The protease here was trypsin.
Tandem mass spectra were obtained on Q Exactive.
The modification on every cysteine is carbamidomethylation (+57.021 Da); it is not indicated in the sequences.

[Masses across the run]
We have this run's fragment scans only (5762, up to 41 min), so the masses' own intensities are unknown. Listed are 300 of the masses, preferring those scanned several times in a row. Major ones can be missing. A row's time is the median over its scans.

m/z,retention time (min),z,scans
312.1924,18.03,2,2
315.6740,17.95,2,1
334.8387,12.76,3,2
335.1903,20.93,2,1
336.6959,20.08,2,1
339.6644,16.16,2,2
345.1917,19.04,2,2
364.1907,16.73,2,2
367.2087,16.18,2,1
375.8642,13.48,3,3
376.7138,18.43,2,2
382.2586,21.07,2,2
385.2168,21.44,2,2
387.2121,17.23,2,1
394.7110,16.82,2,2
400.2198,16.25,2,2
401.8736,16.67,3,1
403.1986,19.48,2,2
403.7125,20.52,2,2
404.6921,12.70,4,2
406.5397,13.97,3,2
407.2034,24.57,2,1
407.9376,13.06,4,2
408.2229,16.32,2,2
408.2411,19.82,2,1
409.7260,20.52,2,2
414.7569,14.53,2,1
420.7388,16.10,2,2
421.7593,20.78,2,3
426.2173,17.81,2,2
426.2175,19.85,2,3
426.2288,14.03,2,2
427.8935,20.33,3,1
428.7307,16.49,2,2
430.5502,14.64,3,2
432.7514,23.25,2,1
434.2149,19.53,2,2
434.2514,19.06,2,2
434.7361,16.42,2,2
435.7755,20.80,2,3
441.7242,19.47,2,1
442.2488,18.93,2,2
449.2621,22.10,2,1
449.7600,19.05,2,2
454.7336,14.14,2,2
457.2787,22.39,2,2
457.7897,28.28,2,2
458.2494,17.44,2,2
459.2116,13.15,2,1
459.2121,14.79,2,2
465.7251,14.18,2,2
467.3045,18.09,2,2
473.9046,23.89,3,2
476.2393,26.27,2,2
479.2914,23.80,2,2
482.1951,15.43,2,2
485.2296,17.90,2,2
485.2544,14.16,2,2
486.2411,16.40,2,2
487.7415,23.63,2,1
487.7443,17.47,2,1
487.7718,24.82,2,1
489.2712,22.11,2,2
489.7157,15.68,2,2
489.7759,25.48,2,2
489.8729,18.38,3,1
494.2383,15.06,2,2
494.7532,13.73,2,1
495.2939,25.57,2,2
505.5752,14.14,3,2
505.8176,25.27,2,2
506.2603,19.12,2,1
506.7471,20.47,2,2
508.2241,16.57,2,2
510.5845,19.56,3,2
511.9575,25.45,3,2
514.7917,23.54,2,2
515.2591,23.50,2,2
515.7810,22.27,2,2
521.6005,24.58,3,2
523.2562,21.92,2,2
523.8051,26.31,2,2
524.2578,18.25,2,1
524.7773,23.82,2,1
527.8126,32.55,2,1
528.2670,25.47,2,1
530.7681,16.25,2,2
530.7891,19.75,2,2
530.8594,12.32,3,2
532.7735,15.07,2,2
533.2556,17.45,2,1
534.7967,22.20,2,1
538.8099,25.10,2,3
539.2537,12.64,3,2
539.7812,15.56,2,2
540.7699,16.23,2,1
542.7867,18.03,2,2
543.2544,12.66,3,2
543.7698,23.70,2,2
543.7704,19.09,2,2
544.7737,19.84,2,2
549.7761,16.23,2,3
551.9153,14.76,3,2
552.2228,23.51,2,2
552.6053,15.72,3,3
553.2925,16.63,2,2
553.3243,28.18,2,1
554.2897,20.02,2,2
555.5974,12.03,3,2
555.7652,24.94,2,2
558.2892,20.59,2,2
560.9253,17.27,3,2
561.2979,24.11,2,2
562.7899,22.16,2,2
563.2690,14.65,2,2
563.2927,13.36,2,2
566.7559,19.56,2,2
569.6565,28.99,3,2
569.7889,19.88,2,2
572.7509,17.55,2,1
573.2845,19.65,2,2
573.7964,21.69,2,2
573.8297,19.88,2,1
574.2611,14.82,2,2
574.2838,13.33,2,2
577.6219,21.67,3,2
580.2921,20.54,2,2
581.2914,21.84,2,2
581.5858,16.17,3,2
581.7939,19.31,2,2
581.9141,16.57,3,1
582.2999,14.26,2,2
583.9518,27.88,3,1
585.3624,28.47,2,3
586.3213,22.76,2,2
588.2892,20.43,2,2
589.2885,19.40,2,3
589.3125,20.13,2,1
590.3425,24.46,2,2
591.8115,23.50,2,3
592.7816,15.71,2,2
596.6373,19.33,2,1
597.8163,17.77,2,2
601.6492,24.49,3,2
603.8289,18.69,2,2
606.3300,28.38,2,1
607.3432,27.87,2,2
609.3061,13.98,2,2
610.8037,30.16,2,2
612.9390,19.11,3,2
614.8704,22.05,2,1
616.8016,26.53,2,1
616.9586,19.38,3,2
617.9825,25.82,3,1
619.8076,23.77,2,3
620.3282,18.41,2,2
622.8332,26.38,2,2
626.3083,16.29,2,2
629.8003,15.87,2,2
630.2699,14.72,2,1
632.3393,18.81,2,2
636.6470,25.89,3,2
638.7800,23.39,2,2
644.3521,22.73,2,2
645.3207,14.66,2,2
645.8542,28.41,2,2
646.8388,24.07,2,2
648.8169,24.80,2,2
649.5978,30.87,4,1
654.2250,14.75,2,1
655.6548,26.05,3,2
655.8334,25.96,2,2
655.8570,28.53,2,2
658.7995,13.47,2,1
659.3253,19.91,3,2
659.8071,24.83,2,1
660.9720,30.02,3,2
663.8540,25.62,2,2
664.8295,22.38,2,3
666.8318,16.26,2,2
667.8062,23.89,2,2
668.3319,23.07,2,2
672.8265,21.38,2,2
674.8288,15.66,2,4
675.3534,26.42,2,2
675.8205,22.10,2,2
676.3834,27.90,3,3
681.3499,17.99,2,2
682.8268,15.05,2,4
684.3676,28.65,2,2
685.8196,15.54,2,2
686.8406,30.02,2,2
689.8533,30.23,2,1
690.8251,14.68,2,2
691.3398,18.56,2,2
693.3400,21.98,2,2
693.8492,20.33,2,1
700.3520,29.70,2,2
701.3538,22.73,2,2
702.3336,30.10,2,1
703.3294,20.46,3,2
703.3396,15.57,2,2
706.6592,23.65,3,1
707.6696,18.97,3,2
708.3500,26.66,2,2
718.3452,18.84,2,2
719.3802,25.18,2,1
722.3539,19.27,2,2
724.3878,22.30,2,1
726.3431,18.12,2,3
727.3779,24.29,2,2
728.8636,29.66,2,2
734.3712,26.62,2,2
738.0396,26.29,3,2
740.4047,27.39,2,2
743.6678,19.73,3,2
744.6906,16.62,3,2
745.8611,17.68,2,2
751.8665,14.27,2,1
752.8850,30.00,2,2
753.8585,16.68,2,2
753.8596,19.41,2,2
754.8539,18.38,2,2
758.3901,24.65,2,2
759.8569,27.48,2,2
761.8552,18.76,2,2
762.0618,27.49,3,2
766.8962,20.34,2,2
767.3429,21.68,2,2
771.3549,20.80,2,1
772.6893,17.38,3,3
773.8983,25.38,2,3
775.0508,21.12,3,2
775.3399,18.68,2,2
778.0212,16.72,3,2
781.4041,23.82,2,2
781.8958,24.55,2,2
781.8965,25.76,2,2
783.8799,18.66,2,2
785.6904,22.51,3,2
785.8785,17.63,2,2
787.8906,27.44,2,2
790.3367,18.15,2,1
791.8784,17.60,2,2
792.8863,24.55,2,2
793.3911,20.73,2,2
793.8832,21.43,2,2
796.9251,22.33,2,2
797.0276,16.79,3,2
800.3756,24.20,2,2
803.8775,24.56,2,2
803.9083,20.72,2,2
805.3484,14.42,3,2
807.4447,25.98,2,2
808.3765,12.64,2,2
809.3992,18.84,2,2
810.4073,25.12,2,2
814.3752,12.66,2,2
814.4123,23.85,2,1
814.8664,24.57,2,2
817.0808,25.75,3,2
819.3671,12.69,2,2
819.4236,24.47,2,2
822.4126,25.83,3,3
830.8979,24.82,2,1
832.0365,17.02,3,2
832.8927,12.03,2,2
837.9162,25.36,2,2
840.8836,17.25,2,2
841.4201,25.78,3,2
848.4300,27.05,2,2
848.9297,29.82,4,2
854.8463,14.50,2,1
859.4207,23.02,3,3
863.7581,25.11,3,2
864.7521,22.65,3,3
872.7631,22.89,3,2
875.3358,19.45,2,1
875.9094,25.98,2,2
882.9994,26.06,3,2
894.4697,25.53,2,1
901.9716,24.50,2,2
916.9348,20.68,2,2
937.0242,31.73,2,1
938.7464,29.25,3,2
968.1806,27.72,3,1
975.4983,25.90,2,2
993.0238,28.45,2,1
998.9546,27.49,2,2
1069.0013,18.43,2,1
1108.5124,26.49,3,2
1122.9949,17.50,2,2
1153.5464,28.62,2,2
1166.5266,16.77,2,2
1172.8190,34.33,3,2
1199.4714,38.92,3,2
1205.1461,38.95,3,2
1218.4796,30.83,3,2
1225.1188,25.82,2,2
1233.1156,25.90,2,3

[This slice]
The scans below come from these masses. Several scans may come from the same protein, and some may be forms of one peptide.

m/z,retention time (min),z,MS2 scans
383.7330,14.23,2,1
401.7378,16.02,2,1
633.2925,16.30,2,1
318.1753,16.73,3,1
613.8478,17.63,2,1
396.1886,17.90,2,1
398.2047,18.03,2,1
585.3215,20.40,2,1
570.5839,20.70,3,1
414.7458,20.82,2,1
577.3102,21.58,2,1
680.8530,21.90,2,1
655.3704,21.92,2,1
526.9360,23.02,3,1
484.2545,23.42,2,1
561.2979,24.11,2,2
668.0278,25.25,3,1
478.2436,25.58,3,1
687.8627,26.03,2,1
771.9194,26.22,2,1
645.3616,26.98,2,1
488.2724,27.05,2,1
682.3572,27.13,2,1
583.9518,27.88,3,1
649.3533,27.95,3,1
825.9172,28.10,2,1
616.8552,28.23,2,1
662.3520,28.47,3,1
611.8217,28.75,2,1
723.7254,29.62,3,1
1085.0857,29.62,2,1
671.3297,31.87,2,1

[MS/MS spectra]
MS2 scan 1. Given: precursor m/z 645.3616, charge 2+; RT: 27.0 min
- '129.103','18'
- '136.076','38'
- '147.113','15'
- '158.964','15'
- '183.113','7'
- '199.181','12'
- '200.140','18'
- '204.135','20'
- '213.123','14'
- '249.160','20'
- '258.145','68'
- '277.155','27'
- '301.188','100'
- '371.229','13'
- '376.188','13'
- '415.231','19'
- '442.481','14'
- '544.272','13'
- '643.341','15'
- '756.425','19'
First choice: SGLLYLVENPGK
P(correct): 99%
Alternatives: none found
Annotation:
- '129.103','18' y_1-H2O
- '136.076','38' imm Y
- '147.113','15' y_1
- '158.964','15' unknown
- '183.113','7' unknown
- '199.181','12' unknown
- '200.140','18' unknown
- '204.135','20' y_2
- '213.123','14' unknown
- '249.160','20' internal LY-CO
- '258.145','68' b_3
- '277.155','27' internal LY
- '301.188','100' y_3
- '371.229','13' b_4
- '376.188','13' unknown
- '415.231','19' y_4
- '442.481','14' unknown
- '544.272','13' y_5
- '643.341','15' y_6
- '756.425','19' y_7

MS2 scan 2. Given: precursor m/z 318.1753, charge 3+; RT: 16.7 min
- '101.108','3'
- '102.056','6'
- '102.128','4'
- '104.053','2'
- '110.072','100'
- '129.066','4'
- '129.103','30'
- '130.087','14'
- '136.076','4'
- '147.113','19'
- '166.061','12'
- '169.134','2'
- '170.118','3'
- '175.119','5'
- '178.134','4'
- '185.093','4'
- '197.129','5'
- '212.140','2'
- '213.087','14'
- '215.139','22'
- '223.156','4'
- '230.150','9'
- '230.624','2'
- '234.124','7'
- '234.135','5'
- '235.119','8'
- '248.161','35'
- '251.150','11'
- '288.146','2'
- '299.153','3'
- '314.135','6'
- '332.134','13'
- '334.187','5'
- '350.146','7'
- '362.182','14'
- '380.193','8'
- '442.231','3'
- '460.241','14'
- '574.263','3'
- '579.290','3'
First choice: LEIHPDTK
P(correct): 98%
Alternatives: none found
Annotation:
- '101.108','3' imm K
- '102.056','6' imm E
- '102.128','4' unknown
- '104.053','2' unknown
- '110.072','100' imm H
- '129.066','4' unknown
- '129.103','30' y_1-H2O
- '130.087','14' y_1-NH3
- '136.076','4' unknown
- '147.113','19' y_1
- '166.061','12' unknown
- '169.134','2' unknown
- '170.118','3' unknown
- '175.119','5' unknown
- '178.134','4' unknown
- '185.093','4' internal PD-CO
- '197.129','5' unknown
- '212.140','2' unknown
- '213.087','14' internal PD
- '215.139','22' a_2
- '223.156','4' internal IH-CO
- '230.150','9' y_2-H2O
- '230.624','2' y_4++
- '234.124','7' unknown
- '234.135','5' unknown
- '235.119','8' internal HP
- '248.161','35' y_2
- '251.150','11' internal IH
- '288.146','2' unknown
- '299.153','3' y_5++
- '314.135','6' internal PDT
- '332.134','13' unknown
- '334.187','5' unknown
- '350.146','7' internal HPD
- '362.182','14' internal EIH-H2O
- '380.193','8' internal EIH
- '442.231','3' y_4-H2O
- '460.241','14' y_4
- '574.263','3' unknown
- '579.290','3' y_5-H2O

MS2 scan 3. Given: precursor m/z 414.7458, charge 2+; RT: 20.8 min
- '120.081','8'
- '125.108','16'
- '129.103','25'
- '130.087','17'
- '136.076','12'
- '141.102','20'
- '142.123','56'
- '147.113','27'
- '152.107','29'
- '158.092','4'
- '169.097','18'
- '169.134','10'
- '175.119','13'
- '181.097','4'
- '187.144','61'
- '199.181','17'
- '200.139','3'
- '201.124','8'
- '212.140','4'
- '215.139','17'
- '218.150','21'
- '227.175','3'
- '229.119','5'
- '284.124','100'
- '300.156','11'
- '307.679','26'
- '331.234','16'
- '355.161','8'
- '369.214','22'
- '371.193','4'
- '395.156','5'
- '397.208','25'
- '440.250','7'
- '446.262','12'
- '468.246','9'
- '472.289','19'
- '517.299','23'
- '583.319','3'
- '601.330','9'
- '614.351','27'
First choice: LTPADLAK
P(correct): 99%
Alternatives: none found
Annotation:
- '120.081','8' unknown
- '125.108','16' unknown
- '129.103','25' y_1-H2O
- '130.087','17' y_1-NH3
- '136.076','12' unknown
- '141.102','20' unknown
- '142.123','56' unknown
- '147.113','27' y_1
- '152.107','29' unknown
- '158.092','4' unknown
- '169.097','18' unknown
- '169.134','10' unknown
- '175.119','13' unknown
- '181.097','4' unknown
- '187.144','61' a_2
- '199.181','17' unknown
- '200.139','3' y_2-H2O
- '201.124','8' y_2-NH3
- '212.140','4' unknown
- '215.139','17' b_2
- '218.150','21' y_2
- '227.175','3' unknown
- '229.119','5' unknown
- '284.124','100' internal PAD
- '300.156','11' internal ADL
- '307.679','26' y_6++
- '331.234','16' y_3
- '355.161','8' unknown
- '369.214','22' unknown
- '371.193','4' internal ADLA
- '395.156','5' unknown
- '397.208','25' internal PADL
- '440.250','7' unknown
- '446.262','12' y_4
- '468.246','9' internal PADLA
- '472.289','19' unknown
- '517.299','23' y_5
- '583.319','3' unknown
- '601.330','9' unknown
- '614.351','27' y_6

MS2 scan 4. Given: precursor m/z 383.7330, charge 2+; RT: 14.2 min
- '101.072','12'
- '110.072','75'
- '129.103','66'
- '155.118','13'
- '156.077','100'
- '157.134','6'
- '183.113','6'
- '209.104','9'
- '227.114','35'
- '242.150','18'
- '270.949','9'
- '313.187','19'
First choice: KAIQVAH
P(correct): 55%
Alternatives: none found
Annotation:
- '101.072','12' imm Q
- '110.072','75' imm H
- '129.103','66' unknown
- '155.118','13' unknown
- '156.077','100' y_1
- '157.134','6' unknown
- '183.113','6' b_2-NH3
- '209.104','9' y_2-H2O
- '227.114','35' y_2
- '242.150','18' internal IQ
- '270.949','9' unknown
- '313.187','19' internal AIQ

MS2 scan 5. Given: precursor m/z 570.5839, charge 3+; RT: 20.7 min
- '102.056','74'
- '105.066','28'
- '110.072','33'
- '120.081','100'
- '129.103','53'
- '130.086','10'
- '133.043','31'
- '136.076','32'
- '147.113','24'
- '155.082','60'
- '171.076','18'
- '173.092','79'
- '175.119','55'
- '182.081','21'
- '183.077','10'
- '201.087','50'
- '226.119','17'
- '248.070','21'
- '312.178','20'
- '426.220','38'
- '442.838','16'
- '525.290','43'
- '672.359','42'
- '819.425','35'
First choice: EAAESCDQFFVNHR
P(correct): 99%
Alternatives: none found
Annotation:
- '102.056','74' a_1
- '105.066','28' unknown
- '110.072','33' imm H
- '120.081','100' imm F
- '129.103','53' unknown
- '130.086','10' unknown
- '133.043','31' imm C(cam)
- '136.076','32' unknown
- '147.113','24' unknown
- '155.082','60' unknown
- '171.076','18' unknown
- '173.092','79' a_2
- '175.119','55' y_1
- '182.081','21' unknown
- '183.077','10' b_2-H2O
- '201.087','50' b_2
- '226.119','17' unknown
- '248.070','21' internal SC
- '312.178','20' y_2
- '426.220','38' y_3
- '442.838','16' unknown
- '525.290','43' y_4
- '672.359','42' y_5
- '819.425','35' y_6

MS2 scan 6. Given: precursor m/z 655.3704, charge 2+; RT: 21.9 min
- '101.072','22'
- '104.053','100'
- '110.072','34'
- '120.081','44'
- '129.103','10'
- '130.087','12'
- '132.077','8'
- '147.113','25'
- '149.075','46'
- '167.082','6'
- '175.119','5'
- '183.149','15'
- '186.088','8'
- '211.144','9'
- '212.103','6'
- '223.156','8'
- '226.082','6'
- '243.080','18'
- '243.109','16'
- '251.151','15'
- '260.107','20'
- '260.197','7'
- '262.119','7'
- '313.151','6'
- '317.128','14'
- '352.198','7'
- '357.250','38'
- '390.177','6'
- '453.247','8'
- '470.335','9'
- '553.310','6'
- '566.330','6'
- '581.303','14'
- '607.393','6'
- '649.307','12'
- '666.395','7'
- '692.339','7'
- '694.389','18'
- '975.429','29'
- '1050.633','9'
First choice: MQGATTIHLPLK
P(correct): 99%
Alternatives: none found
Annotation:
- '101.072','22' imm Q
- '104.053','100' imm M
- '110.072','34' imm H
- '120.081','44' unknown
- '129.103','10' y_1-H2O
- '130.087','12' y_1-NH3
- '132.077','8' unknown
- '147.113','25' y_1
- '149.075','46' unknown
- '167.082','6' unknown
- '175.119','5' unknown
- '183.149','15' internal LP-CO
- '186.088','8' internal QG
- '211.144','9' internal LP
- '212.103','6' unknown
- '223.156','8' internal IH-CO
- '226.082','6' unknown
- '243.080','18' b_2-NH3
- '243.109','16' unknown
- '251.151','15' internal IH
- '260.107','20' b_2
- '260.197','7' y_2
- '262.119','7' unknown
- '313.151','6' unknown
- '317.128','14' b_3
- '352.198','7' internal TIH
- '357.250','38' y_3
- '390.177','6' unknown
- '453.247','8' internal TTIH
- '470.335','9' y_4
- '553.310','6' unknown
- '566.330','6' unknown
- '581.303','14' unknown
- '607.393','6' y_5
- '649.307','12' unknown
- '666.395','7' unknown
- '692.339','7' unknown
- '694.389','18' unknown
- '975.429','29' unknown
- '1050.633','9' y_10

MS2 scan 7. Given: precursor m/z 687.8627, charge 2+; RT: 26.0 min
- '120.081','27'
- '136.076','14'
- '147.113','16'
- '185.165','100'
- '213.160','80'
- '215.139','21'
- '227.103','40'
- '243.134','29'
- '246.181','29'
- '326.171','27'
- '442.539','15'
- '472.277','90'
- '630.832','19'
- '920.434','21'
First choice: IVIEAFDDPEVK
P(correct): 90%
Alternatives: none found
Annotation:
- '120.081','27' imm F
- '136.076','14' unknown
- '147.113','16' y_1
- '185.165','100' a_2
- '213.160','80' b_2
- '215.139','21' internal IE-CO
- '227.103','40' internal PE
- '243.134','29' internal IE
- '246.181','29' y_2
- '326.171','27' internal PEV
- '442.539','15' unknown
- '472.277','90' y_4
- '630.832','19' unknown
- '920.434','21' y_8

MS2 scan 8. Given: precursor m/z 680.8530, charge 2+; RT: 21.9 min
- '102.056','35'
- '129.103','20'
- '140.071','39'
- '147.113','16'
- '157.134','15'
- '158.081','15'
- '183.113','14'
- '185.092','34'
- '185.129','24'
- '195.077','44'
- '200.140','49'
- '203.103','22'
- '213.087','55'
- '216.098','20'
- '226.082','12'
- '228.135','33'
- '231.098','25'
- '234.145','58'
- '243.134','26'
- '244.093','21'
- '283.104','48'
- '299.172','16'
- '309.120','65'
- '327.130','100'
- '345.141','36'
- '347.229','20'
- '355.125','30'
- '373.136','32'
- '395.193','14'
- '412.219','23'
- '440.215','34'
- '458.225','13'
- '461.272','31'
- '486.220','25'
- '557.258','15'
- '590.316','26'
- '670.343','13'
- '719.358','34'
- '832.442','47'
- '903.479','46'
First choice: ETNLALEENISK
P(correct): 99%
Alternatives: none found
Annotation:
- '102.056','35' a_1
- '129.103','20' y_1-H2O
- '140.071','39' unknown
- '147.113','16' y_1
- '157.134','15' internal LA-CO
- '158.081','15' unknown
- '183.113','14' unknown
- '185.092','34' unknown
- '185.129','24' internal LA
- '195.077','44' unknown
- '200.140','49' internal NL-CO
- '203.103','22' a_2
- '213.087','55' b_2-H2O
- '216.098','20' internal TN
- '226.082','12' internal EN-H2O
- '228.135','33' internal NL
- '231.098','25' b_2
- '234.145','58' y_2
- '243.134','26' internal LE
- '244.093','21' internal EN
- '283.104','48' unknown
- '299.172','16' internal NLA
- '309.120','65' unknown
- '327.130','100' b_3-H2O
- '345.141','36' b_3
- '347.229','20' y_3
- '355.125','30' internal EEN-H2O
- '373.136','32' internal EEN
- '395.193','14' unknown
- '412.219','23' unknown
- '440.215','34' b_4-H2O
- '458.225','13' b_4
- '461.272','31' y_4
- '486.220','25' internal LEEN
- '557.258','15' unknown
- '590.316','26' y_5
- '670.343','13' unknown
- '719.358','34' y_6
- '832.442','47' y_7
- '903.479','46' y_8

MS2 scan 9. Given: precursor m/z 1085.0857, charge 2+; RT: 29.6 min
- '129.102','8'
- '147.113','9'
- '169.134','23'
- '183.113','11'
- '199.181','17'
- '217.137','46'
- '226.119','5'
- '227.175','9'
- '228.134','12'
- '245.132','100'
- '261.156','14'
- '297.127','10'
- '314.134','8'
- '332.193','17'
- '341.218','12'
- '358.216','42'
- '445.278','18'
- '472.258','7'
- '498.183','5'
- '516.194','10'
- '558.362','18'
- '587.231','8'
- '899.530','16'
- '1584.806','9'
First choice: LMLINPTDSDAVGNAVILANK
P(correct): 90%
Alternatives: none found
Annotation:
- '129.102','8' y_1-H2O
- '147.113','9' y_1
- '169.134','23' unknown
- '183.113','11' unknown
- '199.181','17' internal LI-CO
- '217.137','46' a_2
- '226.119','5' unknown
- '227.175','9' internal LI
- '228.134','12' internal IN
- '245.132','100' b_2
- '261.156','14' y_2
- '297.127','10' unknown
- '314.134','8' internal PTD
- '332.193','17' y_3
- '341.218','12' internal LIN
- '358.216','42' b_3
- '445.278','18' y_4
- '472.258','7' internal MLIN
- '498.183','5' unknown
- '516.194','10' internal PTDSD
- '558.362','18' y_5
- '587.231','8' internal PTDSDA
- '899.530','16' y_9
- '1584.806','9' unknown

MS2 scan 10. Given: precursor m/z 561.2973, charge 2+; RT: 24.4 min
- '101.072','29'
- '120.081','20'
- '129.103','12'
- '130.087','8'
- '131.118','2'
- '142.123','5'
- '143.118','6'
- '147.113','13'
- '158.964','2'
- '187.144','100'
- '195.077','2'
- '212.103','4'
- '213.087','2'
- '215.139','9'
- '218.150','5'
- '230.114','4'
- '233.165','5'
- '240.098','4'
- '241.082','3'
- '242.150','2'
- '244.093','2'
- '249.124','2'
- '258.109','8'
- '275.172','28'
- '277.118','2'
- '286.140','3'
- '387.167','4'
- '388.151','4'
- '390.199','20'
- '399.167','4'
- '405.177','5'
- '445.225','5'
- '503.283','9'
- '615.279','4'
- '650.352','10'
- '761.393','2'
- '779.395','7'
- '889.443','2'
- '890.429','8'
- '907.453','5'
First choice: TLQEFIDGAK
P(correct): 99%
Alternatives: none found
Annotation:
- '101.072','29' imm Q
- '120.081','20' imm F
- '129.103','12' y_1-H2O
- '130.087','8' y_1-NH3
- '131.118','2' unknown
- '142.123','5' unknown
- '143.118','6' unknown
- '147.113','13' y_1
- '158.964','2' unknown
- '187.144','100' a_2
- '195.077','2' unknown
- '212.103','4' unknown
- '213.087','2' unknown
- '215.139','9' b_2
- '218.150','5' y_2
- '230.114','4' internal QE-CO
- '233.165','5' unknown
- '240.098','4' internal QE-H2O
- '241.082','3' unknown
- '242.150','2' internal LQ
- '244.093','2' internal DGA
- '249.124','2' internal EF-CO
- '258.109','8' internal QE
- '275.172','28' y_3
- '277.118','2' internal EF
- '286.140','3' internal IDG
- '387.167','4' internal QEF-H2O
- '388.151','4' unknown
- '390.199','20' y_4
- '399.167','4' unknown
- '405.177','5' internal QEF
- '445.225','5' y_8-H2O++
- '503.283','9' y_5
- '615.279','4' unknown
- '650.352','10' y_6
- '761.393','2' unknown
- '779.395','7' y_7
- '889.443','2' y_8-H2O
- '890.429','8' y_8-NH3
- '907.453','5' y_8

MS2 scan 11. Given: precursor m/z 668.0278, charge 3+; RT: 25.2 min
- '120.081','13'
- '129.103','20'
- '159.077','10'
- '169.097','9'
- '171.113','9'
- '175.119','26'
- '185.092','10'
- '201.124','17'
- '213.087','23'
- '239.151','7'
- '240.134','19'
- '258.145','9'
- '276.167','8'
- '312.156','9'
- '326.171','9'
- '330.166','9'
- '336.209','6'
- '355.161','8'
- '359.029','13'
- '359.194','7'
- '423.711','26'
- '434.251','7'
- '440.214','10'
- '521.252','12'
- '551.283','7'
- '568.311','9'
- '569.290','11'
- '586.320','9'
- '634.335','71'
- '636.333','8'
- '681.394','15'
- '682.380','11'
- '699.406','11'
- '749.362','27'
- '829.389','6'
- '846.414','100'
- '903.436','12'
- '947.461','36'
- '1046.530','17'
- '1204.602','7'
First choice: QKDTLIVSAVTPDLNMTR
P(correct): 99%
Alternatives: none found
Annotation:
- '120.081','13' b_2-H2O++
- '129.103','20' unknown
- '159.077','10' internal SA
- '169.097','9' unknown
- '171.113','9' internal AV
- '175.119','26' y_1
- '185.092','10' internal PD-CO
- '201.124','17' internal VT
- '213.087','23' internal PD
- '239.151','7' b_2-H2O
- '240.134','19' b_2-NH3
- '258.145','9' internal VSA
- '276.167','8' y_2
- '312.156','9' internal DTL-H2O
- '326.171','9' internal PDL
- '330.166','9' internal DTL
- '336.209','6' unknown
- '355.161','8' b_3-NH3
- '359.029','13' unknown
- '359.194','7' internal SAVT
- '423.711','26' y_7++
- '434.251','7' b_8-H2O++
- '440.214','10' internal PDLN
- '521.252','12' y_4
- '551.283','7' unknown
- '568.311','9' b_5-H2O
- '569.290','11' b_5-NH3
- '586.320','9' b_5
- '634.335','71' y_5
- '636.333','8' unknown
- '681.394','15' b_6-H2O
- '682.380','11' b_6-NH3
- '699.406','11' b_6
- '749.362','27' y_6
- '829.389','6' y_7-NH3
- '846.414','100' y_7
- '903.436','12' unknown
- '947.461','36' y_8
- '1046.530','17' y_9
- '1204.602','7' y_11

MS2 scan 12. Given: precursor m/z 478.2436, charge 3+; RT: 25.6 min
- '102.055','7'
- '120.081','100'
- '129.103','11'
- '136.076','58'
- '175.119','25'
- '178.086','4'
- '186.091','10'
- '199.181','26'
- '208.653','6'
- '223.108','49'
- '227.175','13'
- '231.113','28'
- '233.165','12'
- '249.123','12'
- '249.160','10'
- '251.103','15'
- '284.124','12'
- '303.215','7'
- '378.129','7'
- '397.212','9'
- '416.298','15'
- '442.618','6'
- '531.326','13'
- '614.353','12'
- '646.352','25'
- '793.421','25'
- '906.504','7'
First choice: EFSYIFDDIKR
P(correct): 99%
Alternatives: none found
Annotation:
- '102.055','7' a_1
- '120.081','100' imm F
- '129.103','11' unknown
- '136.076','58' imm Y
- '175.119','25' y_1
- '178.086','4' unknown
- '186.091','10' unknown
- '199.181','26' unknown
- '208.653','6' y_3++
- '223.108','49' internal SY-CO
- '227.175','13' unknown
- '231.113','28' unknown
- '233.165','12' unknown
- '249.123','12' a_2
- '249.160','10' unknown
- '251.103','15' internal SY
- '284.124','12' unknown
- '303.215','7' y_2
- '378.129','7' internal FDD
- '397.212','9' y_6++
- '416.298','15' y_3
- '442.618','6' unknown
- '531.326','13' y_4
- '614.353','12' unknown
- '646.352','25' y_5
- '793.421','25' y_6
- '906.504','7' y_7

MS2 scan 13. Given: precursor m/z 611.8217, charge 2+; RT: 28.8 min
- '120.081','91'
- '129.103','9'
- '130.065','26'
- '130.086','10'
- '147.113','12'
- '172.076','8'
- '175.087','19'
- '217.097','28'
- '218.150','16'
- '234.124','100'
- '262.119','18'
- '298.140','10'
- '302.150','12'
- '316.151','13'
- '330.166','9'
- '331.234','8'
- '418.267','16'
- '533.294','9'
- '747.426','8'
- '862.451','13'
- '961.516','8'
First choice: NFVDTLDSLAK
P(correct): 99%
Alternatives: none found
Annotation:
- '120.081','91' imm F
- '129.103','9' y_1-H2O
- '130.065','26' unknown
- '130.086','10' y_1-NH3
- '147.113','12' y_1
- '172.076','8' unknown
- '175.087','19' unknown
- '217.097','28' unknown
- '218.150','16' y_2
- '234.124','100' a_2
- '262.119','18' b_2
- '298.140','10' internal VDT-H2O
- '302.150','12' unknown
- '316.151','13' internal VDT
- '330.166','9' internal DTL
- '331.234','8' y_3
- '418.267','16' y_4
- '533.294','9' y_5
- '747.426','8' y_7
- '862.451','13' y_8
- '961.516','8' y_9

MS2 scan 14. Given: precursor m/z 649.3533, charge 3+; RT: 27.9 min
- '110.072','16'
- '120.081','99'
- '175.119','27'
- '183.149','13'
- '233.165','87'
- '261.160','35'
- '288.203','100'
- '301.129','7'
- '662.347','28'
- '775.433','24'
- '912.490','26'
First choice: IFLADTPLYHISATDIR
P(correct): 90%
Alternatives: none found
Annotation:
- '110.072','16' imm H
- '120.081','99' imm F
- '175.119','27' y_1
- '183.149','13' unknown
- '233.165','87' a_2
- '261.160','35' b_2
- '288.203','100' y_2
- '301.129','7' internal YH
- '662.347','28' y_6
- '775.433','24' y_7
- '912.490','26' y_8

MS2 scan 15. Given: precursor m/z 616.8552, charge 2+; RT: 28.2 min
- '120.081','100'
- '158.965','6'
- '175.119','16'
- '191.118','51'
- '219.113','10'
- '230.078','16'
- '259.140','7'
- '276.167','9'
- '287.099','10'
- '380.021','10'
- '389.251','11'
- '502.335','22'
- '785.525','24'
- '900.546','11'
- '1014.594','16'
First choice: AFNDGLIILTR
P(correct): 99%
Alternatives: none found
Annotation:
- '120.081','100' imm F
- '158.965','6' unknown
- '175.119','16' y_1
- '191.118','51' a_2
- '219.113','10' b_2
- '230.078','16' internal ND
- '259.140','7' y_2-NH3
- '276.167','9' y_2
- '287.099','10' internal NDG
- '380.021','10' unknown
- '389.251','11' y_3
- '502.335','22' y_4
- '785.525','24' y_7
- '900.546','11' y_8
- '1014.594','16' y_9

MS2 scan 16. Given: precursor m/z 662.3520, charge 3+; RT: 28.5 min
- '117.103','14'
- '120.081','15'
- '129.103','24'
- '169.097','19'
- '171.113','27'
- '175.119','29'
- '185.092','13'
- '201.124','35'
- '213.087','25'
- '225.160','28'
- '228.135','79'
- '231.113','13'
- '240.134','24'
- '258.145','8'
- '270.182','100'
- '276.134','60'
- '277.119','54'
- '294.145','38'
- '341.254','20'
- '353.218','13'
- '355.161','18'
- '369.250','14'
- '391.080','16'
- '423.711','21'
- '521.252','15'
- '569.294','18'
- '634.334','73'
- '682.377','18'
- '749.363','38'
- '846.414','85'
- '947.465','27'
Compared with scan 11, this peptide measures about 17.03 Da lighter. Recurring here: scan 11's y_1, y_4, y_5, y_6, y_7, y_7++ and y_8. Shifted by that mass: scan 11's b_5 to 569.294, b_6 to 682.377.
First choice: [Gln->pyro-Glu]-QKDTLIVSAVTPDLNMTR
P(correct): 99%
Alternatives: none found
Annotation:
- '117.103','14' unknown
- '120.081','15' unknown
- '129.103','24' unknown
- '169.097','19' unknown
- '171.113','27' unknown
- '175.119','29' y_1
- '185.092','13' unknown
- '201.124','35' unknown
- '213.087','25' unknown
- '225.160','28' unknown
- '228.135','79' unknown
- '231.113','13' unknown
- '240.134','24' b_2
- '258.145','8' internal VSA
- '270.182','100' unknown
- '276.134','60' unknown
- '277.119','54' unknown
- '294.145','38' unknown
- '341.254','20' unknown
- '353.218','13' unknown
- '355.161','18' b_3
- '369.250','14' unknown
- '391.080','16' unknown
- '423.711','21' y_7++
- '521.252','15' y_4
- '569.294','18' b_5
- '634.334','73' y_5
- '682.377','18' b_6
- '749.363','38' y_6
- '846.414','85' y_7
- '947.465','27' y_8

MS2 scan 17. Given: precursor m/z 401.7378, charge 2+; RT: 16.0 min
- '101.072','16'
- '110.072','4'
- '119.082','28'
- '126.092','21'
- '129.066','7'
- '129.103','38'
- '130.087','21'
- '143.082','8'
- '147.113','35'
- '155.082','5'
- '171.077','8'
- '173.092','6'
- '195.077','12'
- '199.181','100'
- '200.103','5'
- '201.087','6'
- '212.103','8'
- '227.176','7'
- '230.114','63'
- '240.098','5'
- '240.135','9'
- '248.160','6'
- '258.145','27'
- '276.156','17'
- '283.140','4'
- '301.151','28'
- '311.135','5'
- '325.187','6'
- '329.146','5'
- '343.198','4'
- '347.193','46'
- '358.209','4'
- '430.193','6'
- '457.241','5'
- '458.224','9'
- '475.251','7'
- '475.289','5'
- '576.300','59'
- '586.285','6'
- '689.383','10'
First choice: LITQAEK
P(correct): 99%
Alternatives: none found
Annotation:
- '101.072','16' imm Q
- '110.072','4' unknown
- '119.082','28' unknown
- '126.092','21' unknown
- '129.066','7' unknown
- '129.103','38' y_1-H2O
- '130.087','21' y_1-NH3
- '143.082','8' unknown
- '147.113','35' y_1
- '155.082','5' unknown
- '171.077','8' unknown
- '173.092','6' internal AE-CO
- '195.077','12' unknown
- '199.181','100' a_2
- '200.103','5' internal QA
- '201.087','6' internal AE
- '212.103','8' internal TQ-H2O
- '227.176','7' b_2
- '230.114','63' internal TQ
- '240.098','5' unknown
- '240.135','9' unknown
- '248.160','6' unknown
- '258.145','27' y_2-H2O
- '276.156','17' y_2
- '283.140','4' internal TQA-H2O
- '301.151','28' internal TQA
- '311.135','5' internal QAE-H2O
- '325.187','6' internal ITQ-H2O
- '329.146','5' internal QAE
- '343.198','4' internal ITQ
- '347.193','46' y_3
- '358.209','4' unknown
- '430.193','6' internal TQAE
- '457.241','5' y_4-H2O
- '458.224','9' y_4-NH3
- '475.251','7' y_4
- '475.289','5' unknown
- '576.300','59' y_5
- '586.285','6' unknown
- '689.383','10' y_6

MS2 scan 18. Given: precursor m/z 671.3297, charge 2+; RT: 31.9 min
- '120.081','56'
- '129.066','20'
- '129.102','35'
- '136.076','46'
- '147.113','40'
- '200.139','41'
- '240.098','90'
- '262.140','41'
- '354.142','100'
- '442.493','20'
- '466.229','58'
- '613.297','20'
First choice: [Gln->pyro-Glu]-QQNIVYFGFDK
P(correct): 99%
Alternatives: none found
Annotation:
- '120.081','56' imm F
- '129.066','20' unknown
- '129.102','35' y_1-H2O
- '136.076','46' imm Y
- '147.113','40' y_1
- '200.139','41' unknown
- '240.098','90' b_2
- '262.140','41' y_2
- '354.142','100' b_3
- '442.493','20' unknown
- '466.229','58' y_4
- '613.297','20' y_5

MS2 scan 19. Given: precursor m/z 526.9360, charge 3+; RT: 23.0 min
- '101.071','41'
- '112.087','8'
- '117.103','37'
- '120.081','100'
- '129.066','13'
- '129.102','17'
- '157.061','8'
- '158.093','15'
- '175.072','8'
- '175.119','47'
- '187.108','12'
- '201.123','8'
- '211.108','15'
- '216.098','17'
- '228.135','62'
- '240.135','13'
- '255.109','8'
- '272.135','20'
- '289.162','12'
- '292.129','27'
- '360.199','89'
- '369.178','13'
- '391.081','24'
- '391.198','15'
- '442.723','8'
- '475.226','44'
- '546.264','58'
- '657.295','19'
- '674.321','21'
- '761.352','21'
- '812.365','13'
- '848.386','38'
First choice: VQLSGFVSSQADANR
P(correct): 99%
Alternatives: none found
Annotation:
- '101.071','41' imm Q
- '112.087','8' imm R-NH3
- '117.103','37' unknown
- '120.081','100' imm F
- '129.066','13' unknown
- '129.102','17' unknown
- '157.061','8' internal SS-H2O
- '158.093','15' y_1-NH3
- '175.072','8' internal SS
- '175.119','47' y_1
- '187.108','12' internal VS
- '201.123','8' internal LS
- '211.108','15' b_2-NH3
- '216.098','17' internal SQ
- '228.135','62' b_2
- '240.135','13' unknown
- '255.109','8' unknown
- '272.135','20' y_2-NH3
- '289.162','12' y_2
- '292.129','27' internal SGF
- '360.199','89' y_3
- '369.178','13' unknown
- '391.081','24' unknown
- '391.198','15' internal SGFV
- '442.723','8' unknown
- '475.226','44' y_4
- '546.264','58' y_5
- '657.295','19' y_6-NH3
- '674.321','21' y_6
- '761.352','21' y_7
- '812.365','13' unknown
- '848.386','38' y_8

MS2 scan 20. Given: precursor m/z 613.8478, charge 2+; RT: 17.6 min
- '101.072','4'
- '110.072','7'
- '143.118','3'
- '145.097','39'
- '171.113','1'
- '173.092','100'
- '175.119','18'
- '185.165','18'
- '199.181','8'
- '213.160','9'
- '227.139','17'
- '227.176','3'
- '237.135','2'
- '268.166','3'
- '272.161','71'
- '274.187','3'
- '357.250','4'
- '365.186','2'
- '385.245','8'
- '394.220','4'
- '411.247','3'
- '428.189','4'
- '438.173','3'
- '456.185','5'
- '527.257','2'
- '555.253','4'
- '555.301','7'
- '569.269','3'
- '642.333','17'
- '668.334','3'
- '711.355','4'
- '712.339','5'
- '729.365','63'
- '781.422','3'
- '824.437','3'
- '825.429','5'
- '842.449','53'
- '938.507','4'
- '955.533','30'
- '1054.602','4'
First choice: TAVIISSGSHVR
P(correct): 99%
Alternatives: none found
Annotation:
- '101.072','4' unknown
- '110.072','7' imm H
- '143.118','3' internal AV-CO
- '145.097','39' a_2
- '171.113','1' internal AV
- '173.092','100' b_2
- '175.119','18' y_1
- '185.165','18' internal VI-CO
- '199.181','8' internal II-CO
- '213.160','9' internal VI
- '227.139','17' unknown
- '227.176','3' internal II
- '237.135','2' internal HV
- '268.166','3' unknown
- '272.161','71' b_3
- '274.187','3' y_2
- '357.250','4' a_4
- '365.186','2' y_7++
- '385.245','8' b_4
- '394.220','4' y_3-NH3
- '411.247','3' y_3
- '428.189','4' unknown
- '438.173','3' unknown
- '456.185','5' unknown
- '527.257','2' unknown
- '555.253','4' unknown
- '555.301','7' y_5
- '569.269','3' unknown
- '642.333','17' y_6
- '668.334','3' unknown
- '711.355','4' y_7-H2O
- '712.339','5' y_7-NH3
- '729.365','63' y_7
- '781.422','3' unknown
- '824.437','3' y_8-H2O
- '825.429','5' y_8-NH3
- '842.449','53' y_8
- '938.507','4' y_9-NH3
- '955.533','30' y_9
- '1054.602','4' y_10

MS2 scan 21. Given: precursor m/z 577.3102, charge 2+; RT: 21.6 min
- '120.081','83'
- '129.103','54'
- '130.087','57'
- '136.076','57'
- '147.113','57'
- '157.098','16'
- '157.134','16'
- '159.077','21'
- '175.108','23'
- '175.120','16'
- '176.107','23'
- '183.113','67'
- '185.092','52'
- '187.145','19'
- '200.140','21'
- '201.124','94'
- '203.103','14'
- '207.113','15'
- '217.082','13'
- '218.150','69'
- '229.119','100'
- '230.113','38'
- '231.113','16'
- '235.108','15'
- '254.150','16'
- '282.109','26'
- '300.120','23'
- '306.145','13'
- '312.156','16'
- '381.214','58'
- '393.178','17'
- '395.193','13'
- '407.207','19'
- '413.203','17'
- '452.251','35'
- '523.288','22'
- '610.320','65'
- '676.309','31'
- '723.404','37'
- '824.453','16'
First choice: LDTTLSAAYAK
P(correct): 99%
Alternatives: none found
Annotation:
- '120.081','83' unknown
- '129.103','54' y_1-H2O
- '130.087','57' y_1-NH3
- '136.076','57' imm Y
- '147.113','57' y_1
- '157.098','16' unknown
- '157.134','16' unknown
- '159.077','21' internal SA
- '175.108','23' internal TT-CO
- '175.120','16' unknown
- '176.107','23' unknown
- '183.113','67' unknown
- '185.092','52' internal TT-H2O
- '187.145','19' unknown
- '200.140','21' y_2-H2O
- '201.124','94' a_2
- '203.103','14' internal TT
- '207.113','15' internal AY-CO
- '217.082','13' internal DT
- '218.150','69' y_2
- '229.119','100' b_2
- '230.113','38' internal SAA
- '231.113','16' unknown
- '235.108','15' internal AY
- '254.150','16' unknown
- '282.109','26' unknown
- '300.120','23' unknown
- '306.145','13' internal AAY
- '312.156','16' b_3-H2O
- '381.214','58' y_3
- '393.178','17' internal SAAY
- '395.193','13' unknown
- '407.207','19' unknown
- '413.203','17' b_4-H2O
- '452.251','35' y_4
- '523.288','22' y_5
- '610.320','65' y_6
- '676.309','31' unknown
- '723.404','37' y_7
- '824.453','16' y_8

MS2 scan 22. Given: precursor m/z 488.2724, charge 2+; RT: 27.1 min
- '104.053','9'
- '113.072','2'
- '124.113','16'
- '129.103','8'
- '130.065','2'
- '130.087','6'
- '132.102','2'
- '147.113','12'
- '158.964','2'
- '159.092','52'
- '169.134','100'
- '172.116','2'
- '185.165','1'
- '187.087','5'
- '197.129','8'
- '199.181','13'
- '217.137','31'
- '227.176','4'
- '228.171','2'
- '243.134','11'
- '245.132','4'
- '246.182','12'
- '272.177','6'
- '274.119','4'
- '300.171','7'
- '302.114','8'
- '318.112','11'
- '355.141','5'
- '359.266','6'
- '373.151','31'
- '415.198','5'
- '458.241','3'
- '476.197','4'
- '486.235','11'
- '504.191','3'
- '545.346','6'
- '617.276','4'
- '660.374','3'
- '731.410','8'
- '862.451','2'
First choice: LMADWLVK
P(correct): 99%
Alternatives: none found
Annotation:
- '104.053','9' imm M
- '113.072','2' unknown
- '124.113','16' unknown
- '129.103','8' y_1-H2O
- '130.065','2' unknown
- '130.087','6' y_1-NH3
- '132.102','2' unknown
- '147.113','12' y_1
- '158.964','2' unknown
- '159.092','52' imm W
- '169.134','100' unknown
- '172.116','2' unknown
- '185.165','1' unknown
- '187.087','5' unknown
- '197.129','8' unknown
- '199.181','13' unknown
- '217.137','31' a_2
- '227.176','4' unknown
- '228.171','2' y_2-H2O
- '243.134','11' unknown
- '245.132','4' b_2
- '246.182','12' y_2
- '272.177','6' unknown
- '274.119','4' unknown
- '300.171','7' unknown
- '302.114','8' unknown
- '318.112','11' internal MAD
- '355.141','5' unknown
- '359.266','6' y_3
- '373.151','31' internal ADW
- '415.198','5' internal DWL
- '458.241','3' unknown
- '476.197','4' unknown
- '486.235','11' internal ADWL
- '504.191','3' internal MADW
- '545.346','6' y_4
- '617.276','4' b_5
- '660.374','3' y_5
- '731.410','8' y_6
- '862.451','2' y_7

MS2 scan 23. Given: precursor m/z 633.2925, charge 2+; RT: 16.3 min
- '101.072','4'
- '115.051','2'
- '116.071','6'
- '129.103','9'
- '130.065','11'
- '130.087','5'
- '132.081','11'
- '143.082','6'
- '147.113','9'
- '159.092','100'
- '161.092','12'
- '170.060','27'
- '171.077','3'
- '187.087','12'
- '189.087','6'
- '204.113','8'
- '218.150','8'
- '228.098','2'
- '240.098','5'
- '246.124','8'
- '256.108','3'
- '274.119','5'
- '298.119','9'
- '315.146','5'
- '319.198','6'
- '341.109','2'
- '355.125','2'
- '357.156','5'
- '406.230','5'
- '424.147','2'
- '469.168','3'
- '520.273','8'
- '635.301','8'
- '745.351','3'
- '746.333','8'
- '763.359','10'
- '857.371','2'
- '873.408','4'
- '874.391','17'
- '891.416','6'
First choice: TSWQQDNSTAK
P(correct): 99%
Alternatives: none found
Annotation:
- '101.072','4' imm Q
- '115.051','2' unknown
- '116.071','6' unknown
- '129.103','9' y_1-H2O
- '130.065','11' unknown
- '130.087','5' y_1-NH3
- '132.081','11' unknown
- '143.082','6' unknown
- '147.113','9' y_1
- '159.092','100' imm W
- '161.092','12' a_2
- '170.060','27' unknown
- '171.077','3' b_2-H2O
- '187.087','12' unknown
- '189.087','6' b_2
- '204.113','8' unknown
- '218.150','8' y_2
- '228.098','2' unknown
- '240.098','5' unknown
- '246.124','8' internal SW-CO
- '256.108','3' internal SW-H2O
- '274.119','5' internal SW
- '298.119','9' unknown
- '315.146','5' internal WQ
- '319.198','6' y_3
- '341.109','2' unknown
- '355.125','2' unknown
- '357.156','5' b_3-H2O
- '406.230','5' y_4
- '424.147','2' unknown
- '469.168','3' unknown
- '520.273','8' y_5
- '635.301','8' y_6
- '745.351','3' y_7-H2O
- '746.333','8' y_7-NH3
- '763.359','10' y_7
- '857.371','2' unknown
- '873.408','4' y_8-H2O
- '874.391','17' y_8-NH3
- '891.416','6' y_8

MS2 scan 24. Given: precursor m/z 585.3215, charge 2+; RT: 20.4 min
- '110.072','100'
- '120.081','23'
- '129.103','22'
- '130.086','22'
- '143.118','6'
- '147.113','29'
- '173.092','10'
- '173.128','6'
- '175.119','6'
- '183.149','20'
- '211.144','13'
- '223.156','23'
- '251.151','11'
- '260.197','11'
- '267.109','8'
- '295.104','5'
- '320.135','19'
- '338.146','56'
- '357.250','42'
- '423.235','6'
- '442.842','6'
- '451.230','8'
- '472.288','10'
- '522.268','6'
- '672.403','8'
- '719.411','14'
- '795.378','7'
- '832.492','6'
First choice: AEHIAGSFPLK
P(correct): 99%
Alternatives: none found
Annotation:
- '110.072','100' imm H
- '120.081','23' imm F
- '129.103','22' y_1-H2O
- '130.086','22' y_1-NH3
- '143.118','6' unknown
- '147.113','29' y_1
- '173.092','10' a_2
- '173.128','6' unknown
- '175.119','6' unknown
- '183.149','20' internal PL-CO
- '211.144','13' internal PL
- '223.156','23' internal HI-CO
- '251.151','11' internal HI
- '260.197','11' y_2
- '267.109','8' internal EH
- '295.104','5' unknown
- '320.135','19' b_3-H2O
- '338.146','56' b_3
- '357.250','42' y_3
- '423.235','6' a_4
- '442.842','6' unknown
- '451.230','8' b_4
- '472.288','10' unknown
- '522.268','6' b_5
- '672.403','8' unknown
- '719.411','14' y_7
- '795.378','7' b_8-H2O
- '832.492','6' y_8

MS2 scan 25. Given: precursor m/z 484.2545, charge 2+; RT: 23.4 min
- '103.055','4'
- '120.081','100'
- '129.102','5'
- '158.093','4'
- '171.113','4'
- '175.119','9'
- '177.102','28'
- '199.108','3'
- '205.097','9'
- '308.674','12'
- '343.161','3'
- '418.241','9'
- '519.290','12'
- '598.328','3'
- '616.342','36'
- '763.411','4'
First choice: GFFPTSGVR
P(correct): 99%
Alternatives: none found
Annotation:
- '103.055','4' unknown
- '120.081','100' imm F
- '129.102','5' unknown
- '158.093','4' y_1-NH3
- '171.113','4' internal PT-CO
- '175.119','9' y_1
- '177.102','28' a_2
- '199.108','3' internal PT
- '205.097','9' b_2
- '308.674','12' y_6++
- '343.161','3' internal PTSG
- '418.241','9' y_4
- '519.290','12' y_5
- '598.328','3' y_6-H2O
- '616.342','36' y_6
- '763.411','4' y_7

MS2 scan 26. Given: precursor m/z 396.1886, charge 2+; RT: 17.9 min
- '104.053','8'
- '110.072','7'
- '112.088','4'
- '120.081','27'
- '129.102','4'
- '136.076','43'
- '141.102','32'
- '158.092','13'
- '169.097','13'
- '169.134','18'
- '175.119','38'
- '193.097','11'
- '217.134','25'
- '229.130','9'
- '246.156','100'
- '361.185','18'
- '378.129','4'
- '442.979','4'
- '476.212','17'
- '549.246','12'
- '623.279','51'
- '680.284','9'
First choice: APFDDAR
P(correct): 99%
Alternatives: none found
Annotation:
- '104.053','8' unknown
- '110.072','7' unknown
- '112.088','4' imm R-NH3
- '120.081','27' imm F
- '129.102','4' unknown
- '136.076','43' unknown
- '141.102','32' a_2
- '158.092','13' y_1-NH3
- '169.097','13' b_2
- '169.134','18' unknown
- '175.119','38' y_1
- '193.097','11' unknown
- '217.134','25' unknown
- '229.130','9' y_2-NH3
- '246.156','100' y_2
- '361.185','18' y_3
- '378.129','4' internal FDD
- '442.979','4' unknown
- '476.212','17' y_4
- '549.246','12' unknown
- '623.279','51' y_5
- '680.284','9' unknown

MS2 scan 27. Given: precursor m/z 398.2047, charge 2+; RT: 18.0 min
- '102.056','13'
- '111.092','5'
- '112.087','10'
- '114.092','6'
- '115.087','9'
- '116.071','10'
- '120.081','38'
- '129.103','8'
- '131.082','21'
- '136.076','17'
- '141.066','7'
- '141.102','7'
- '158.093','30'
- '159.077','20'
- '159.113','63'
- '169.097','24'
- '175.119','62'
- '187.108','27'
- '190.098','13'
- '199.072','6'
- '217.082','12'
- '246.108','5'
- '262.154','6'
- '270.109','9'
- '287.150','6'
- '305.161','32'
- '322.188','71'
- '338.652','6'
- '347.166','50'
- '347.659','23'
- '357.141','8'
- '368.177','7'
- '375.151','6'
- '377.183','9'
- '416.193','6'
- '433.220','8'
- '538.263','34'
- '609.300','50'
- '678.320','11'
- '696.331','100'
First choice: VSASEFR
P(correct): 99%
Alternatives: none found
Annotation:
- '102.056','13' imm E
- '111.092','5' unknown
- '112.087','10' imm R-NH3
- '114.092','6' unknown
- '115.087','9' unknown
- '116.071','10' unknown
- '120.081','38' imm F
- '129.103','8' unknown
- '131.082','21' internal SA-CO
- '136.076','17' unknown
- '141.066','7' internal SA-H2O
- '141.102','7' unknown
- '158.093','30' y_1-NH3
- '159.077','20' internal SA
- '159.113','63' a_2
- '169.097','24' b_2-H2O
- '175.119','62' y_1
- '187.108','27' b_2
- '190.098','13' unknown
- '199.072','6' internal SE-H2O
- '217.082','12' internal SE
- '246.108','5' internal SAS
- '262.154','6' unknown
- '270.109','9' unknown
- '287.150','6' unknown
- '305.161','32' y_2-NH3
- '322.188','71' y_2
- '338.652','6' unknown
- '347.166','50' unknown
- '347.659','23' unknown
- '357.141','8' unknown
- '368.177','7' unknown
- '375.151','6' internal SASE
- '377.183','9' unknown
- '416.193','6' unknown
- '433.220','8' y_3-H2O
- '538.263','34' y_4
- '609.300','50' y_5
- '678.320','11' y_6-H2O
- '696.331','100' y_6

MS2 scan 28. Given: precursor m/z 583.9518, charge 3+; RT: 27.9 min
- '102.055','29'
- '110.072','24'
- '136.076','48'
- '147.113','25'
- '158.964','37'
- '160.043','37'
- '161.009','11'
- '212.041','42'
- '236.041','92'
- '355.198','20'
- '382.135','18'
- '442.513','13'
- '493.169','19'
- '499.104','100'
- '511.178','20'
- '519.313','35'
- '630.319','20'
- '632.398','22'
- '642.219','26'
First choice: EDHEMYAELISATLK
P(correct): 90%
Alternatives: none found
Annotation:
- '102.055','29' a_1
- '110.072','24' imm H
- '136.076','48' imm Y
- '147.113','25' y_1
- '158.964','37' unknown
- '160.043','37' unknown
- '161.009','11' unknown
- '212.041','42' unknown
- '236.041','92' unknown
- '355.198','20' unknown
- '382.135','18' b_3
- '442.513','13' unknown
- '493.169','19' b_4-H2O
- '499.104','100' unknown
- '511.178','20' b_4
- '519.313','35' y_5
- '630.319','20' unknown
- '632.398','22' y_6
- '642.219','26' b_5

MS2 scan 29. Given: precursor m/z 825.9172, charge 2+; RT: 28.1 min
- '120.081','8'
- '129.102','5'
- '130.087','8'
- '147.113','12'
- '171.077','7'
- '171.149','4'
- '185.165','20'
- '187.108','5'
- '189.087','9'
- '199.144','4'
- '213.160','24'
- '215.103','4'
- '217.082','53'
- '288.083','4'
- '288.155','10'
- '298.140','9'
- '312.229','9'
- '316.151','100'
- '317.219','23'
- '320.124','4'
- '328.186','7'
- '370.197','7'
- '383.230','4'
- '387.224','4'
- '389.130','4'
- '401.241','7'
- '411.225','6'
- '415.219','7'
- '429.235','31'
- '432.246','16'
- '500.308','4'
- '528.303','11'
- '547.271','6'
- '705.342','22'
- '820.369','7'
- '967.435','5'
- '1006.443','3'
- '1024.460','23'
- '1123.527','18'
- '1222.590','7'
First choice: TDVLVVGFDGTDDGIK
P(correct): 99%
Alternatives: none found
Annotation:
- '120.081','8' imm F
- '129.102','5' y_1-H2O
- '130.087','8' y_1-NH3
- '147.113','12' y_1
- '171.077','7' unknown
- '171.149','4' internal VV-CO
- '185.165','20' internal VL-CO
- '187.108','5' internal DV-CO
- '189.087','9' a_2
- '199.144','4' internal VV
- '213.160','24' internal VL
- '215.103','4' internal DV
- '217.082','53' b_2
- '288.083','4' internal DDG
- '288.155','10' a_3
- '298.140','9' b_3-H2O
- '312.229','9' internal VLV
- '316.151','100' b_3
- '317.219','23' y_3
- '320.124','4' internal GFD
- '328.186','7' internal DVL
- '370.197','7' unknown
- '383.230','4' unknown
- '387.224','4' unknown
- '389.130','4' internal DGTD
- '401.241','7' a_4
- '411.225','6' b_4-H2O
- '415.219','7' y_4-NH3
- '429.235','31' b_4
- '432.246','16' y_4
- '500.308','4' a_5
- '528.303','11' b_5
- '547.271','6' y_5
- '705.342','22' y_7
- '820.369','7' y_8
- '967.435','5' y_9
- '1006.443','3' y_10-H2O
- '1024.460','23' y_10
- '1123.527','18' y_11
- '1222.590','7' y_12

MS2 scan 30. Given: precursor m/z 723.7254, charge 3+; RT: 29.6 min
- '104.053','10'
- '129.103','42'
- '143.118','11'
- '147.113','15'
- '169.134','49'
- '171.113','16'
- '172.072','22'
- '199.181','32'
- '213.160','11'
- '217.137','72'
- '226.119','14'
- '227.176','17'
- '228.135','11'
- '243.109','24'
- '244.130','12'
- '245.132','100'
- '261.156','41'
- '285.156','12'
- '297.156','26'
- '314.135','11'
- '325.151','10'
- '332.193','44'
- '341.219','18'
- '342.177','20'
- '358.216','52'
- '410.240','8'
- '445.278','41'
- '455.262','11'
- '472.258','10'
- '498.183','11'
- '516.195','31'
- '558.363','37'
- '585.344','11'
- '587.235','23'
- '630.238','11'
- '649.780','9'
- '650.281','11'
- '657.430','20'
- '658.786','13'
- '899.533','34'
The same neutral mass as scan 9, in a different charge state and at about the same time. Shared peaks include that scan's b_2, b_3, y_1, y_2, y_3, y_4, y_5 and y_9.
First choice: LMLINPTDSDAVGNAVILANK
P(correct): 99%
Alternatives: none found
Annotation:
- '104.053','10' imm M
- '129.103','42' y_1-H2O
- '143.118','11' internal AV-CO
- '147.113','15' y_1
- '169.134','49' unknown
- '171.113','16' internal AV
- '172.072','22' internal GN
- '199.181','32' internal LI-CO
- '213.160','11' internal VI
- '217.137','72' a_2
- '226.119','14' unknown
- '227.176','17' internal LI
- '228.135','11' internal IN
- '243.109','24' internal GNA
- '244.130','12' y_2-NH3
- '245.132','100' b_2
- '261.156','41' y_2
- '285.156','12' internal NAV
- '297.156','26' unknown
- '314.135','11' internal PTD
- '325.151','10' unknown
- '332.193','44' y_3
- '341.219','18' internal LIN
- '342.177','20' internal AVGN
- '358.216','52' b_3
- '410.240','8' unknown
- '445.278','41' y_4
- '455.262','11' unknown
- '472.258','10' internal MLIN
- '498.183','11' unknown
- '516.195','31' internal PTDSD
- '558.363','37' y_5
- '585.344','11' b_5
- '587.235','23' internal PTDSDA
- '630.238','11' unknown
- '649.780','9' unknown
- '650.281','11' unknown
- '657.430','20' y_6
- '658.786','13' unknown
- '899.533','34' y_9

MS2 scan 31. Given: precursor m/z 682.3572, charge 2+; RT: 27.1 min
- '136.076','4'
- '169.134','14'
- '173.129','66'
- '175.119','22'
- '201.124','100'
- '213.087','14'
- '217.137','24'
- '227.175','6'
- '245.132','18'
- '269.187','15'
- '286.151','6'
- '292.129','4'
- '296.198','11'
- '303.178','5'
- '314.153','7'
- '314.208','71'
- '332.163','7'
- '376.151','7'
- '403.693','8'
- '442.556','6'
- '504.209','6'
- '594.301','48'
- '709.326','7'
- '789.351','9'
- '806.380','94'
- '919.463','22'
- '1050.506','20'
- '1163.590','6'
First choice: SLLMLPDYQQR
P(correct): 99%
Alternatives: none found
Annotation:
- '136.076','4' imm Y
- '169.134','14' unknown
- '173.129','66' a_2
- '175.119','22' y_1
- '201.124','100' b_2
- '213.087','14' internal PD
- '217.137','24' internal LM-CO
- '227.175','6' internal LL
- '245.132','18' internal LM
- '269.187','15' unknown
- '286.151','6' y_2-NH3
- '292.129','4' internal YQ
- '296.198','11' b_3-H2O
- '303.178','5' y_2
- '314.153','7' unknown
- '314.208','71' b_3
- '332.163','7' unknown
- '376.151','7' internal PDY
- '403.693','8' y_6++
- '442.556','6' unknown
- '504.209','6' internal PDYQ
- '594.301','48' y_4
- '709.326','7' y_5
- '789.351','9' y_6-NH3
- '806.380','94' y_6
- '919.463','22' y_7
- '1050.506','20' y_8
- '1163.590','6' y_9

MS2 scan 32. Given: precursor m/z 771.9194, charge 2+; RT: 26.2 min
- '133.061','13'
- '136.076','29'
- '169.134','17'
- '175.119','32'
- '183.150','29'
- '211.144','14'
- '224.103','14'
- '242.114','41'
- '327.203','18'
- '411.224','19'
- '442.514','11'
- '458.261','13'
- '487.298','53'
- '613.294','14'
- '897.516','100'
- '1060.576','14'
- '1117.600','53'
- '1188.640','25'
First choice: SGPLAGYPVVDIQAR
P(correct): 99%
Alternatives: none found
Annotation:
- '133.061','13' unknown
- '136.076','29' imm Y
- '169.134','17' unknown
- '175.119','32' y_1
- '183.150','29' internal PL-CO
- '211.144','14' internal PL
- '224.103','14' b_3-H2O
- '242.114','41' b_3
- '327.203','18' unknown
- '411.224','19' internal PVVD
- '442.514','11' unknown
- '458.261','13' unknown
- '487.298','53' y_4
- '613.294','14' unknown
- '897.516','100' y_8
- '1060.576','14' y_9
- '1117.600','53' y_10
- '1188.640','25' y_11

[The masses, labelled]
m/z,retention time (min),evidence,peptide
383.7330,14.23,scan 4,KAIQVAH (uncertain)
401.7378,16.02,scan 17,LITQAEK
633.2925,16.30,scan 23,TSWQQDNSTAK
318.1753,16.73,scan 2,LEIHPDTK
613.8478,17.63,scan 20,TAVIISSGSHVR
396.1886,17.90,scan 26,APFDDAR
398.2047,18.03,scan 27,VSASEFR
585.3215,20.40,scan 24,AEHIAGSFPLK
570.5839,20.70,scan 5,EAAESCDQFFVNHR
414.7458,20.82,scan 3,LTPADLAK
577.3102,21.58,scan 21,LDTTLSAAYAK
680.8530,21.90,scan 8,ETNLALEENISK
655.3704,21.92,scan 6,MQGATTIHLPLK
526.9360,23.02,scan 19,VQLSGFVSSQADANR
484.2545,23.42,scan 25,GFFPTSGVR
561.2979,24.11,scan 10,TLQEFIDGAK
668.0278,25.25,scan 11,QKDTLIVSAVTPDLNMTR
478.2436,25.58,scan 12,EFSYIFDDIKR
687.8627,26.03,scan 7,IVIEAFDDPEVK
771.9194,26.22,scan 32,SGPLAGYPVVDIQAR
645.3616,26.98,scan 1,SGLLYLVENPGK
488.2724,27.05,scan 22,LMADWLVK
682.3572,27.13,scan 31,SLLMLPDYQQR
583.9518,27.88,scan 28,EDHEMYAELISATLK
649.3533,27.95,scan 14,IFLADTPLYHISATDIR
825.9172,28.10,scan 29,TDVLVVGFDGTDDGIK
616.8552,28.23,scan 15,AFNDGLIILTR
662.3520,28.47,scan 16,[Gln->pyro-Glu]-QKDTLIVSAVTPDLNMTR
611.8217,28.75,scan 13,NFVDTLDSLAK
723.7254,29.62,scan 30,LMLINPTDSDAVGNAVILANK
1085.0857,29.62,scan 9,LMLINPTDSDAVGNAVILANK
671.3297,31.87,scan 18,[Gln->pyro-Glu]-QQNIVYFGFDK